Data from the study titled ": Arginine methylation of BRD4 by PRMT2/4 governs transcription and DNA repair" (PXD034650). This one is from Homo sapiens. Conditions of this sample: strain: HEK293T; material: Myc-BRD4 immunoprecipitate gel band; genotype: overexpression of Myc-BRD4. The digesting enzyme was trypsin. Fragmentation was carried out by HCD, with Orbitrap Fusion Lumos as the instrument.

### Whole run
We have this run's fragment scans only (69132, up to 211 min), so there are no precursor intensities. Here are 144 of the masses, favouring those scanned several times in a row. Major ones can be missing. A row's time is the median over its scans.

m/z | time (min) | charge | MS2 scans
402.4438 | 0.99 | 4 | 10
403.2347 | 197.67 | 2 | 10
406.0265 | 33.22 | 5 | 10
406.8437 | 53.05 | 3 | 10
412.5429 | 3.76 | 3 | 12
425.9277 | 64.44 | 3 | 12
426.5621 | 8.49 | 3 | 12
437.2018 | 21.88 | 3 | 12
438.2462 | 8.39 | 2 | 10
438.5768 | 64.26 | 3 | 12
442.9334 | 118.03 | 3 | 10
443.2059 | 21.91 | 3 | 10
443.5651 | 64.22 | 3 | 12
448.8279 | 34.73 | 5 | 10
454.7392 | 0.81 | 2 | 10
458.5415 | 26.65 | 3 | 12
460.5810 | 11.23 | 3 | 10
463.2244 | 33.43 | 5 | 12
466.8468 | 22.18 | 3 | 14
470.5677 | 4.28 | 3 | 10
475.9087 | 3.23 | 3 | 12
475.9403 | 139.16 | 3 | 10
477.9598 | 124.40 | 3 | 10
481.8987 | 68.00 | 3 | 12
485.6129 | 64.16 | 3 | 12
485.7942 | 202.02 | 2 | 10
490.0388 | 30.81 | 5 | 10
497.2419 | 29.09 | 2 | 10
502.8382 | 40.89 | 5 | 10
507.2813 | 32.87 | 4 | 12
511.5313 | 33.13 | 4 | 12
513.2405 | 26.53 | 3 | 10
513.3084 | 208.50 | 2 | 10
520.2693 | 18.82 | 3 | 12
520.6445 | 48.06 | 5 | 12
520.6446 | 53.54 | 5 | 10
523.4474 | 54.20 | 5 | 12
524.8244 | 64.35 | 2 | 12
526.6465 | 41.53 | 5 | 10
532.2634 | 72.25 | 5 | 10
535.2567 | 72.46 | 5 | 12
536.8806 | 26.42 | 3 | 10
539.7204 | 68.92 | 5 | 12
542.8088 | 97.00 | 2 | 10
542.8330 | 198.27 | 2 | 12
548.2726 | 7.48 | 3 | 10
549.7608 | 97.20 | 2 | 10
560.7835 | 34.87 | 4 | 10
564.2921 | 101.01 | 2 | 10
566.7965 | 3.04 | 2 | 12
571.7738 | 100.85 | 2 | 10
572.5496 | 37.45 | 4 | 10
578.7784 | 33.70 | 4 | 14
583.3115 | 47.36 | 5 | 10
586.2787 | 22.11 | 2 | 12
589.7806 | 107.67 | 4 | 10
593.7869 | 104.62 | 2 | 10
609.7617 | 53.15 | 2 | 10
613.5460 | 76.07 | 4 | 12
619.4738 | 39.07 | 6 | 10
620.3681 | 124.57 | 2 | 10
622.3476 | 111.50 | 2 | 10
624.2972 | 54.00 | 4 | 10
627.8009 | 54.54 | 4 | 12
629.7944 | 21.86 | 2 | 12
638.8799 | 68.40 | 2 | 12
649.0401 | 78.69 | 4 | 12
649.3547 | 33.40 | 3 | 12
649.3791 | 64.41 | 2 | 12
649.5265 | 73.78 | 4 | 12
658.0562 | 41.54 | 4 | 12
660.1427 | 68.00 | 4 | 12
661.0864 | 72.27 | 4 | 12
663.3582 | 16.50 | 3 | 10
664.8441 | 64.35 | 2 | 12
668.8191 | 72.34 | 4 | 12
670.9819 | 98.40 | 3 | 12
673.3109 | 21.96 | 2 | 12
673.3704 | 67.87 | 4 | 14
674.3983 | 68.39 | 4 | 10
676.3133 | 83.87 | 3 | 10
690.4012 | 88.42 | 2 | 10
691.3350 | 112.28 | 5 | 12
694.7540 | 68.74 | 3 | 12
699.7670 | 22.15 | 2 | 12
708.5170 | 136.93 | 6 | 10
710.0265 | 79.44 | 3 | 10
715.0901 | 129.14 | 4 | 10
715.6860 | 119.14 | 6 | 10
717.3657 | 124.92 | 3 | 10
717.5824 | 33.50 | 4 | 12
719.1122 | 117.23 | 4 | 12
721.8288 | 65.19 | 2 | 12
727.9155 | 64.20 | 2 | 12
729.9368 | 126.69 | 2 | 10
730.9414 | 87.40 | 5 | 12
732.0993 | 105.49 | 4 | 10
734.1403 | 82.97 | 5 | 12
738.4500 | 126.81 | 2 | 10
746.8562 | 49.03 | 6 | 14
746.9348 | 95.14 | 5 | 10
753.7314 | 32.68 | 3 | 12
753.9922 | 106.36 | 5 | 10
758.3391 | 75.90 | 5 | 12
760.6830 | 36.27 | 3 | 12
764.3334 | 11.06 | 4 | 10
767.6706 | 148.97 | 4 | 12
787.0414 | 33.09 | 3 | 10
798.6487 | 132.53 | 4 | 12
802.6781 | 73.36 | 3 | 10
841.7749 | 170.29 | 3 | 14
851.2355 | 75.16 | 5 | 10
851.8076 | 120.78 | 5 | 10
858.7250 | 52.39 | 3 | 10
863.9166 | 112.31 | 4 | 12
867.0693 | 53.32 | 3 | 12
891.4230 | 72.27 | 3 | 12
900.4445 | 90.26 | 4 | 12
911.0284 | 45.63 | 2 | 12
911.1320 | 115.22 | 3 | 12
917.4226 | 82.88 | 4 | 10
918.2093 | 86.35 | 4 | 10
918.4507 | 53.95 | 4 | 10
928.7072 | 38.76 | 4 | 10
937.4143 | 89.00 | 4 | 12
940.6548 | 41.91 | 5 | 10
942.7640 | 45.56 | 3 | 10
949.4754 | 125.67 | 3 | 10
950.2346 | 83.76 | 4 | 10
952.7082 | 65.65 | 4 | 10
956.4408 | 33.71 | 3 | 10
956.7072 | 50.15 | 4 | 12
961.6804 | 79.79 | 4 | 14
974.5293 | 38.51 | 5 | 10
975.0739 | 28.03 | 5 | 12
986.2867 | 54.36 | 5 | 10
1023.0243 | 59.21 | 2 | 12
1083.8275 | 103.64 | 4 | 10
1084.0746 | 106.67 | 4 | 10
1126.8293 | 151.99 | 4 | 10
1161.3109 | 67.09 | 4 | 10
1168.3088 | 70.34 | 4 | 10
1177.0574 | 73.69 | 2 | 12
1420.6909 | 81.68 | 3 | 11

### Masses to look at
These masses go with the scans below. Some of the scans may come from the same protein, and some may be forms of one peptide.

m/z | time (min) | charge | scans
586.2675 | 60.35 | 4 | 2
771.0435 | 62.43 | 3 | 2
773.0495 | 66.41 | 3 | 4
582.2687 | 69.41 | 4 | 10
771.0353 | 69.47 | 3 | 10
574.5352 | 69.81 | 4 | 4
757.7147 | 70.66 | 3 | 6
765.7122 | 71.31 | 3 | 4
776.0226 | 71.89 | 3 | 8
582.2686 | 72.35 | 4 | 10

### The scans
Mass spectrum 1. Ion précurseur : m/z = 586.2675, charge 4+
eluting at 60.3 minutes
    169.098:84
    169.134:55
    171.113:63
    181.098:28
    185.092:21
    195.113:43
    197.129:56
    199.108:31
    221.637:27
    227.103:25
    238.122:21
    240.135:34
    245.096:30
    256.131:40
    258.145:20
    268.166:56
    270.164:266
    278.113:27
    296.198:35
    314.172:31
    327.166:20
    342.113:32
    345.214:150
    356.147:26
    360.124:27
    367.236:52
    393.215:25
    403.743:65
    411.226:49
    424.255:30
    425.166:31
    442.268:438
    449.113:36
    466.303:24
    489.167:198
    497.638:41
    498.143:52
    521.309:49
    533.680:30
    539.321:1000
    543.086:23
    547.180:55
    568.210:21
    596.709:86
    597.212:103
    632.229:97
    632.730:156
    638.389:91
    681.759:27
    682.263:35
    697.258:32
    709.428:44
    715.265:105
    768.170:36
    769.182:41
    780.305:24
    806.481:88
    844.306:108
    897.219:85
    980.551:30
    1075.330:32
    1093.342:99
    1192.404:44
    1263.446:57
Candidate: M[Oxidation]PDEPEEPVVAVSSPAVPPPTK plus an iron(III) ion in place of three protons (+52.911 Da), site not determined
Certainty: strong
Protein: Bromodomain-containing protein 4 (BRD4, O60885)
Peaks accounted for: int PA 169.10 | int PV-CO 169.13 | int VA 171.11 | b2-CH4SO 181.10 | int SP 185.09 | int PP 195.11 | int PV 197.13 | int PT 199.11 | y4++ 221.64 | int EP 227.10 | int SPA-H2O 238.12 | int AVS-H2O 240.14 | b2 245.10 | int SPA 256.13 | int AVS 258.15 | int PAV 268.17 | y5++ 270.16 | int PVV 296.20 | b3-H2O 342.11 | y3 345.21 | int EPE 356.15 | b3 360.12 | int PVVA 367.24 | int PPPT 393.22 | y8++ 403.74 | y4-H2O 424.26 | b4-CH4SO 425.17 | y4 442.27 | int PVVAV 466.30 | b4 489.17 | y5-H2O 521.31 | y5 539.32 | b5-H2O 568.21 | y6 638.39 | b6-H2O 697.26 | y7 709.43 | b6 715.27 | y8 806.48 | b7 897.22 | y10 980.55 | b9-H2O 1075.33 | b9 1093.34 | b10 1192.40 | b11 1263.45

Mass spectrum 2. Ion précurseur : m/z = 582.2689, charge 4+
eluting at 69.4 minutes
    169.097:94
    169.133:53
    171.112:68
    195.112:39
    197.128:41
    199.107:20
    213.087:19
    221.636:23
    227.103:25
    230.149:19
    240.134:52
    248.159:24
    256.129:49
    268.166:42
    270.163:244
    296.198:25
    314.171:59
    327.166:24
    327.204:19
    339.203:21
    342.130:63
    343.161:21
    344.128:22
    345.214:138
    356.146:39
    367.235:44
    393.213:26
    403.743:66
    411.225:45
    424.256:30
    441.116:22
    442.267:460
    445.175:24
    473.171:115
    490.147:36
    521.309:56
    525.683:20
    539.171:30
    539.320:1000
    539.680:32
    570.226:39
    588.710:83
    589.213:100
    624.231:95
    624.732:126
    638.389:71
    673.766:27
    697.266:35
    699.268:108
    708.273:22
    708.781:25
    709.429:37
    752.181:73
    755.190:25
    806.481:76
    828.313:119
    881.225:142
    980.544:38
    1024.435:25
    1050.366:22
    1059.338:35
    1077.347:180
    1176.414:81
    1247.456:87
Relative to scan 1, this peptide measures about 15.99 Da lighter. The peaks in common include scan 1's y4++, y5, y5++, y6, y7, y8, y8++ and y10. Moved by the same mass: scan 1's b3 to 344.13, b4 to 473.17, b6 to 699.27, b7 to 881.23, b9 to 1077.35.
Candidate: MPDEPEEPVVAVSSPAVPPPTK and an iron(III) ion in place of three protons (+52.911 Da), position not fixed by the fragments
Certainty: strong
Protein: Bromodomain-containing protein 4 (BRD4, O60885)
Peaks accounted for: int PA 169.10 | int PV-CO 169.13 | int VA 171.11 | int PP 195.11 | int PV 197.13 | int PT 199.11 | int PD 213.09 | y4++ 221.64 | int EP 227.10 | y2-H2O 230.15 | y2 248.16 | int SPA 256.13 | int PAV 268.17 | y5++ 270.16 | int PVV 296.20 | y3-H2O 327.20 | int PDE 342.13 | int SSPA 343.16 | b3 344.13 | y3 345.21 | int EPE 356.15 | int PVVA 367.24 | int PPPT 393.21 | y8++ 403.74 | y4-H2O 424.26 | y4 442.27 | a4 445.18 | b4 473.17 | y5-H2O 521.31 | y5 539.32 | b5 570.23 | y6 638.39 | b6 699.27 | y7 709.43 | y8 806.48 | b7 881.23 | y10 980.54 | b9-H2O 1059.34 | b9 1077.35 | b10 1176.41 | b11 1247.46

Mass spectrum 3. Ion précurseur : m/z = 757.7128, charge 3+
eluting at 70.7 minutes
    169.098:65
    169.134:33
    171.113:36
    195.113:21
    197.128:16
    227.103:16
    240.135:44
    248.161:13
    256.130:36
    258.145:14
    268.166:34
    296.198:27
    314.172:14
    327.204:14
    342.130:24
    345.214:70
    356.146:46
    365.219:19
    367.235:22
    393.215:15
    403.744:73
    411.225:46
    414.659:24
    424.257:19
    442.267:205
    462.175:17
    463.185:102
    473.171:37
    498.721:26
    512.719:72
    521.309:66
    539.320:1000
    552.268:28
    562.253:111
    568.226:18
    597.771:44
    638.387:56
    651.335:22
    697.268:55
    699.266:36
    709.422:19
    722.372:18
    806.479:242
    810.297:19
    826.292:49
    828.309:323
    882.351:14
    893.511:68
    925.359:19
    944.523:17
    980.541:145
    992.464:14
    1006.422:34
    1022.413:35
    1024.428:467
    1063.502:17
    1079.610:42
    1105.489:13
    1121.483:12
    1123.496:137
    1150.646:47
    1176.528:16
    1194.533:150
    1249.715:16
Candidate: M[Oxidation]PD[Dehydrated]EPEEPVVAVSSPAVPPPTK
Certainty: very weak
Alternatives: M[Oxidation]PDE[Dehydrated]PEEPVVAVSSPAVPPPTK - very weak; M[Oxidation]PDEPE[Dehydrated]EPVVAVSSPAVPPPTK - very weak; M[Oxidation]PDEPEE[Dehydrated]PVVAVSSPAVPPPTK - very weak
Too few site-determining ions to place the modification firmly.
Protein: Bromodomain-containing protein 4 (BRD4, O60885)
Peaks accounted for, taking the likeliest candidate: int PA 169.10 | int PV-CO 169.13 | int VA 171.11 | int PP 195.11 | int PV 197.13 | int EP 227.10 | int AVS-H2O 240.14 | y2 248.16 | int SPA 256.13 | int AVS 258.15 | int PAV 268.17 | int PVV 296.20 | y3-H2O 327.20 | y3 345.21 | int EPE 356.15 | int PAVP 365.22 | int PVVA 367.24 | int PPPT 393.22 | y8++ 403.74 | y4-H2O 424.26 | y4 442.27 | y5-H2O 521.31 | y5 539.32 | int PEEPV 552.27 | y6 638.39 | int PEEPVV 651.34 | y7 709.42 | y8 806.48 | b7 826.29 | y9 893.51 | y10 980.54 | b9 1022.41 | y11 1079.61 | b10 1121.48 | y12 1150.65 | y13 1249.72

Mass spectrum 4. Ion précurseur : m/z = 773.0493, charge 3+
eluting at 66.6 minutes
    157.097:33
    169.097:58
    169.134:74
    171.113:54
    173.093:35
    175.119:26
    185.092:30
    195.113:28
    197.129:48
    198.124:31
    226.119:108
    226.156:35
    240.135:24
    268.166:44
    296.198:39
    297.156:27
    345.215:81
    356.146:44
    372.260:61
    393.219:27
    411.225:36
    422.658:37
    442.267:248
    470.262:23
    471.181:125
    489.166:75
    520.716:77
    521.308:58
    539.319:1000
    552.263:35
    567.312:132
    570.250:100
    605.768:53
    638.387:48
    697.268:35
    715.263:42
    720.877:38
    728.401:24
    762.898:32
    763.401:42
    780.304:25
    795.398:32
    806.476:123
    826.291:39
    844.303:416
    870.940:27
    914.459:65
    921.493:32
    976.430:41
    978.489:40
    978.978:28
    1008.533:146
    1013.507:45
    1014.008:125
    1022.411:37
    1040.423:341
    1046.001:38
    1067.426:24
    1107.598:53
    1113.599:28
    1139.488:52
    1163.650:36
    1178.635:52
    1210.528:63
Relative to scan 1, the neutral mass is about 24.91 Da lighter. The peaks in common include that scan's b4, b6, y3, y4, y5, y6 and y8.
Candidate: M[Oxidation]PDEPEEPVVAVSS[Formyl]PAVPPPTK
Certainty: moderate
Alternatives: M[Oxidation]PDEPEEPVVAVS[Formyl]SPAVPPPTK - very weak
Too few site-determining ions to place the modification firmly.
Protein: Bromodomain-containing protein 4 (BRD4, O60885)
Peaks accounted for, taking the likeliest candidate: int PA 169.10 | int PV-CO 169.13 | int VA 171.11 | int PP 195.11 | int PV 197.13 | int PAV 268.17 | int PVV 296.20 | y3 345.22 | int EPE 356.15 | y4 442.27 | b4 489.17 | y5-H2O 521.31 | y5 539.32 | int PEEPV 552.26 | y6 638.39 | int PDEPEE 697.27 | b6 715.26 | y15-H2O++ 728.40 | b7-CH4SO 780.30 | y8 806.48 | b7-H2O 826.29 | b7 844.30 | y9 921.49 | b9-CH4SO 976.43 | y10 1008.53 | b9-H2O 1022.41 | b9 1040.42 | y11 1107.60 | b10 1139.49 | y12 1178.64 | b11 1210.53

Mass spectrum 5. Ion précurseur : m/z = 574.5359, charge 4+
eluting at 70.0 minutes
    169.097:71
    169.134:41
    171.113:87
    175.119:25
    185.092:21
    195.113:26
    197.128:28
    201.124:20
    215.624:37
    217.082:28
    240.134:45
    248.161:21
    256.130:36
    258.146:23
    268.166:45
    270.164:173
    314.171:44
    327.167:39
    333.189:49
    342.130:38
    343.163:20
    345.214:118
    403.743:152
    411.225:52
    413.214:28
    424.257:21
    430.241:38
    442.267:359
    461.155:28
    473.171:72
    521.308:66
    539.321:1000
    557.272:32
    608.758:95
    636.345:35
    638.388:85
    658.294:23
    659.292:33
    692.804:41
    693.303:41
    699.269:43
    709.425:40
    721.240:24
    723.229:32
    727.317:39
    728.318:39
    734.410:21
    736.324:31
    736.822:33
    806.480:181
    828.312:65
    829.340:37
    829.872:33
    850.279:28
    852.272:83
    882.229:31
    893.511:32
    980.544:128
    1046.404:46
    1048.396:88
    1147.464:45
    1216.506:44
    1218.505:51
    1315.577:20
Candidate: unknown

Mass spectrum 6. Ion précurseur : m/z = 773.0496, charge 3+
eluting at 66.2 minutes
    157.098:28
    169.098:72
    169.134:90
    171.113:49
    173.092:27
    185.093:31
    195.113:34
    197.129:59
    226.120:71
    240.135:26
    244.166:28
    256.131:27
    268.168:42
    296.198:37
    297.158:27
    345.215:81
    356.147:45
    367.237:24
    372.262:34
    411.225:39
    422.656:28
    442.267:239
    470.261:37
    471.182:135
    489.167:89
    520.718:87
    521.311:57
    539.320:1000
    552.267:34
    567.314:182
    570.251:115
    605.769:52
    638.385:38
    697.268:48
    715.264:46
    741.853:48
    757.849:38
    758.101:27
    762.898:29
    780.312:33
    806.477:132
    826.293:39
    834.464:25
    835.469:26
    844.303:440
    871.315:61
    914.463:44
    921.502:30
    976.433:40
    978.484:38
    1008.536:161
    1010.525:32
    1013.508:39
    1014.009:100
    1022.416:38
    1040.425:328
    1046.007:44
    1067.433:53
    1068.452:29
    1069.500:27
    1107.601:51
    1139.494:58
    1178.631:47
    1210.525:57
Against scan 1, the neutral mass is about 24.91 Da lighter. The peaks in common include scan 1's b4, b6, y3, y4, y5, y6 and y8.
Candidate: M[Oxidation]PDEPEEPVVAVSS[Formyl]PAVPPPTK
Certainty: strong
Protein: Bromodomain-containing protein 4 (BRD4, O60885)
Peaks accounted for: int PA 169.10 | int PV-CO 169.13 | int VA 171.11 | int PP 195.11 | int PV 197.13 | int PAV 268.17 | int PVV 296.20 | y3 345.22 | int EPE 356.15 | int PVVA 367.24 | y4 442.27 | b4 489.17 | y5-H2O 521.31 | y5 539.32 | int PEEPV 552.27 | y6 638.39 | int PDEPEE 697.27 | b6 715.26 | y8 806.48 | b7-H2O 826.29 | b7 844.30 | y9 921.50 | y10 1008.54 | b9-H2O 1022.42 | b9 1040.43 | y11 1107.60 | b10 1139.49 | y12 1178.63 | b11 1210.53

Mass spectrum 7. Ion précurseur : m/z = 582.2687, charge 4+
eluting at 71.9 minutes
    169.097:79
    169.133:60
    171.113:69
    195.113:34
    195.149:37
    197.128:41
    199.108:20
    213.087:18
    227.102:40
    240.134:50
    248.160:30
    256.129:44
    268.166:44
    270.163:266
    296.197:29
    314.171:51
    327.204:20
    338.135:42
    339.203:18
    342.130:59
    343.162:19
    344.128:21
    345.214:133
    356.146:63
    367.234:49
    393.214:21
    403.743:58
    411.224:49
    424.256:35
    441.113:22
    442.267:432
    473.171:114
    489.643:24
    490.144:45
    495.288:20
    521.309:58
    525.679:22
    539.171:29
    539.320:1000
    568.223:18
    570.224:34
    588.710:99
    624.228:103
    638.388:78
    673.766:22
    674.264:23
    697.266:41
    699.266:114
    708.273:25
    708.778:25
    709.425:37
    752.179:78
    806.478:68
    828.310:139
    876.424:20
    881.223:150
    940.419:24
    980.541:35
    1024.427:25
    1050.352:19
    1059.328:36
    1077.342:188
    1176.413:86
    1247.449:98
Same precursor as scan 2, but 3 min later. Shared peaks include scan 2's y4, y5, y5++, y6, y7, y8, y8++ and y10.
Candidate: MPDEPEEPVVAVSSPAVPPPTK, carrying an iron(III) ion in place of three protons (+52.911 Da) at an undetermined site
Certainty: strong
Protein: Bromodomain-containing protein 4 (BRD4, O60885)
Peaks accounted for: int PA 169.10 | int PV-CO 169.13 | int VA 171.11 | int PP 195.11 | int PV 197.13 | int PT 199.11 | int PD 213.09 | int EP 227.10 | y2 248.16 | int SPA 256.13 | int PAV 268.17 | y5++ 270.16 | int PVV 296.20 | y3-H2O 327.20 | int EPE-H2O 338.14 | int PDE 342.13 | int SSPA 343.16 | b3 344.13 | y3 345.21 | int EPE 356.15 | int PVVA 367.23 | int PPPT 393.21 | y8++ 403.74 | y4-H2O 424.26 | y4 442.27 | b4 473.17 | y5-H2O 521.31 | y5 539.32 | int PDEPE 568.22 | b5 570.22 | y6 638.39 | b6 699.27 | y7 709.43 | y8 806.48 | b7 881.22 | y10 980.54 | b9-H2O 1059.33 | b9 1077.34 | b10 1176.41 | b11 1247.45

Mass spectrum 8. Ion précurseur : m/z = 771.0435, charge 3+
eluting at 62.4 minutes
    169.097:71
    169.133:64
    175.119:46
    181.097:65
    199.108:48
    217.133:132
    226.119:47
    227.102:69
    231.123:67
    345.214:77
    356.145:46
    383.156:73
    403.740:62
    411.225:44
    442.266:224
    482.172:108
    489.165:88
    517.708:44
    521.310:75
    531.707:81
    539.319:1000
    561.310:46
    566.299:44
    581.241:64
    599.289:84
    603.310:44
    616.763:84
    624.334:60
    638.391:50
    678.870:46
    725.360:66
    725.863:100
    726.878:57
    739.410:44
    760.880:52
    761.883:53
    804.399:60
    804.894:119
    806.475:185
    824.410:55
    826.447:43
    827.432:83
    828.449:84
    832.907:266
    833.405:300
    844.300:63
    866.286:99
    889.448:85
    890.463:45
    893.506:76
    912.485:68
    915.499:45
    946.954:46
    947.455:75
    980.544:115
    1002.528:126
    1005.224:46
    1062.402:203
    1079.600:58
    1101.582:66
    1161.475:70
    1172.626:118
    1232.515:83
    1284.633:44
Compared with scan 6, the neutral mass is about 6.02 Da lighter. The peaks in common include that scan's b4, y3, y4, y5, y6 and y8.
Candidate: M[Oxidation]PDEPEEPVVAVSSPAVPPPTK with a sodium ion in place of a proton (+21.982 Da); the site is not settled
Certainty: strong
Protein: Bromodomain-containing protein 4 (BRD4, O60885)
Peaks accounted for: int PA 169.10 | b2-CH4SO 181.10 | int PT 199.11 | int EP 227.10 | y3 345.21 | y8++ 403.74 | y4 442.27 | b4 489.17 | y5-H2O 521.31 | y5 539.32 | y6 638.39 | y8 806.48 | b7 866.29 | y9 893.51 | y10 980.54 | b9 1062.40 | y11 1079.60 | b10 1161.48 | b11 1232.52

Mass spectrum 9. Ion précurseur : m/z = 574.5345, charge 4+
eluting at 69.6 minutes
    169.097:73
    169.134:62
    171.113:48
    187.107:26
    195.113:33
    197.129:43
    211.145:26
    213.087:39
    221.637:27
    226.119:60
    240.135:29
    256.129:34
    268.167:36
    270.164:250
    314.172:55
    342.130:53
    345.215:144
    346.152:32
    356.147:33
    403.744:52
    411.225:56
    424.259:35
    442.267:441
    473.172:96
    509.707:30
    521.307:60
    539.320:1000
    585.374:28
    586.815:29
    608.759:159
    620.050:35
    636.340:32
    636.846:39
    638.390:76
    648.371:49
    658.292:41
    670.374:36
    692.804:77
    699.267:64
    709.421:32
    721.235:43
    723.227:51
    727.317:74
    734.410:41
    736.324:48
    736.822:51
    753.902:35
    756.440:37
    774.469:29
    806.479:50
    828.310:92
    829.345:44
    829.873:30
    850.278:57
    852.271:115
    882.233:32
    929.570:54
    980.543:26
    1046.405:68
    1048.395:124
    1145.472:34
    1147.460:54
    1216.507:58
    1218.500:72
Candidate: no confident match

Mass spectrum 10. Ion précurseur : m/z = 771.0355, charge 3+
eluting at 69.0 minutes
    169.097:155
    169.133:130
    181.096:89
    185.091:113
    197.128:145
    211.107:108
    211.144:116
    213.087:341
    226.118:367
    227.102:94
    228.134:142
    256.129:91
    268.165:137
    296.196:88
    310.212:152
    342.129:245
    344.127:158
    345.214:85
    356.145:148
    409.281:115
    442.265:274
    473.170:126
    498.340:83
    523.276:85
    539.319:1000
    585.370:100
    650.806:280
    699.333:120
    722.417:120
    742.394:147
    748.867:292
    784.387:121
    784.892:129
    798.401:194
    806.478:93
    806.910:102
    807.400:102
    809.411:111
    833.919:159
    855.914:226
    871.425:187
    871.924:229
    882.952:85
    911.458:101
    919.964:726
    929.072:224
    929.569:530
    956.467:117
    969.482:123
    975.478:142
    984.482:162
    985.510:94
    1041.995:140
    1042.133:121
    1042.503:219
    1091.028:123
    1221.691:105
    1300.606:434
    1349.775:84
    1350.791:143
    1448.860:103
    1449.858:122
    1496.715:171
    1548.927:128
Candidate: MPDEPEEPVVAVSSPAVPPPTK with a calcium ion in place of two protons (+37.947 Da) (unlocalised)
Certainty: weak
Protein: Bromodomain-containing protein 4 (BRD4, O60885), if the peptide is right
Peaks accounted for: int SPA 256.13 | int PAV 268.17 | int PVV 296.20 | int PDE 342.13 | b3 344.13 | y3 345.21 | int EPE 356.15 | y4 442.27 | b4 473.17 | y5 539.32 | y16-NH3++ 798.40 | y8 806.48 | y16++ 806.91 | y18-NH3++ 911.46 | y18++ 919.96 | y19-H2O++ 975.48 | y19++ 984.48 | y20++ 1042.00 | y20++ isotope 1042.50

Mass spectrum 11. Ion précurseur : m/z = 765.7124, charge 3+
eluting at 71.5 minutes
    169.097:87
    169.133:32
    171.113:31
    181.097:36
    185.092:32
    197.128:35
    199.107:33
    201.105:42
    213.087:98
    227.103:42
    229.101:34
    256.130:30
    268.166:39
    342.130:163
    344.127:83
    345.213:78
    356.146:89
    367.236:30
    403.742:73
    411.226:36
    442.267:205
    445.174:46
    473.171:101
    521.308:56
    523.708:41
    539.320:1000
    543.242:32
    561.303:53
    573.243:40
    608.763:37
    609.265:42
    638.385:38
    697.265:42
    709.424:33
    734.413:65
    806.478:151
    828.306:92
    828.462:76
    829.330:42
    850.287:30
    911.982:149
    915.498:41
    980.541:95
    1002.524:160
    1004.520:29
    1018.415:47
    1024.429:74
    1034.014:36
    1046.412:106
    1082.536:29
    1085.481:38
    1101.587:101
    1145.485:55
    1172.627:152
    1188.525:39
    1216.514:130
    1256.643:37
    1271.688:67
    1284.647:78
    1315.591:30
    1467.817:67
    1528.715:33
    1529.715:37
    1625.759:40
Candidate: no peptide assigned

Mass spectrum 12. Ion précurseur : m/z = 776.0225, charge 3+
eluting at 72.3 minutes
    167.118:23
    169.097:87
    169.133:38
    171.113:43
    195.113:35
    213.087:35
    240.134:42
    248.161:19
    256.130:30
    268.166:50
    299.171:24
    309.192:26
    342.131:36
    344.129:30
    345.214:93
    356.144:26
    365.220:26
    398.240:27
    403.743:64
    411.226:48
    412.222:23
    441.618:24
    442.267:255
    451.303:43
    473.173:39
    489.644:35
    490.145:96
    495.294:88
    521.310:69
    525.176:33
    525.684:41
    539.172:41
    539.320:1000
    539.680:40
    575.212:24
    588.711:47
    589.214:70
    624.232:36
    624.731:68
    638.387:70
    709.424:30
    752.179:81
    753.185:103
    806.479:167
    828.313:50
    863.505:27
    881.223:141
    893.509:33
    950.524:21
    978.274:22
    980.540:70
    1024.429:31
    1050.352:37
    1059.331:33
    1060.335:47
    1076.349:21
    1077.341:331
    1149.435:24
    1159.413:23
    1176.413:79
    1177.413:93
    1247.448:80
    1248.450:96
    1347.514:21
The same neutral mass as scan 7, in a different charge state and at about the same time. A modification may sit on another residue here, which would move the fragments between the two sites. Recurring here: that scan's y3, y4, y5, y6, y7, y8, y8++ and y10.
Candidate: MPDEPEEPVVAVSSPAVPPPTK plus an iron(III) ion in place of three protons (+52.911 Da), site not determined
Certainty: strong
Protein: Bromodomain-containing protein 4 (BRD4, O60885)
Peaks accounted for: int PP-CO 167.12 | int PA 169.10 | int VA 171.11 | int PP 195.11 | int PD 213.09 | y2 248.16 | int SPA 256.13 | int PAV 268.17 | int PDE 342.13 | b3 344.13 | y3 345.21 | int PAVP 365.22 | y8++ 403.74 | y4 442.27 | b4 473.17 | y5-H2O 521.31 | y5 539.32 | y6 638.39 | y7 709.42 | b6 752.18 | y8 806.48 | b7 881.22 | y9 893.51 | b8 978.27 | y10 980.54 | b9-H2O 1059.33 | b9 1077.34 | b10 1176.41 | b10 isotope 1177.41 | b11 1247.45 | b11 isotope 1248.45

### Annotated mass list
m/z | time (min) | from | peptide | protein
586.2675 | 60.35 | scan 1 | M[Oxidation]PDEPEEPVVAVSSPAVPPPTK plus an iron(III) ion in place of three protons (+52.911 Da), site not determined | BRD4
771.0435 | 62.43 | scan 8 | M[Oxidation]PDEPEEPVVAVSSPAVPPPTK and a sodium ion in place of a proton (+21.982 Da), position not fixed by the fragments | BRD4
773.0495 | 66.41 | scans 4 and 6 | M[Oxidation]PDEPEEPVVAVSS[Formyl]PAVPPPTK | BRD4
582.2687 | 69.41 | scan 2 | MPDEPEEPVVAVSSPAVPPPTK plus an iron(III) ion in place of three protons (+52.911 Da), site not determined | BRD4
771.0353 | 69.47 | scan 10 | MPDEPEEPVVAVSSPAVPPPTK, carrying a calcium ion in place of two protons (+37.947 Da) at an undetermined site (only a guess) | BRD4, if the peptide is right
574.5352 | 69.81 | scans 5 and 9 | unknown | -
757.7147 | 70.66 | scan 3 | M[Oxidation]PD[Dehydrated]EPEEPVVAVSSPAVPPPTK (site uncertain) | BRD4
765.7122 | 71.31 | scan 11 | unknown | -
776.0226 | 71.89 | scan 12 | MPDEPEEPVVAVSSPAVPPPTK plus an iron(III) ion in place of three protons (+52.911 Da), site not determined | BRD4
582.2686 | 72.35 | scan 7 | MPDEPEEPVVAVSSPAVPPPTK, carrying an iron(III) ion in place of three protons (+52.911 Da) at an undetermined site | BRD4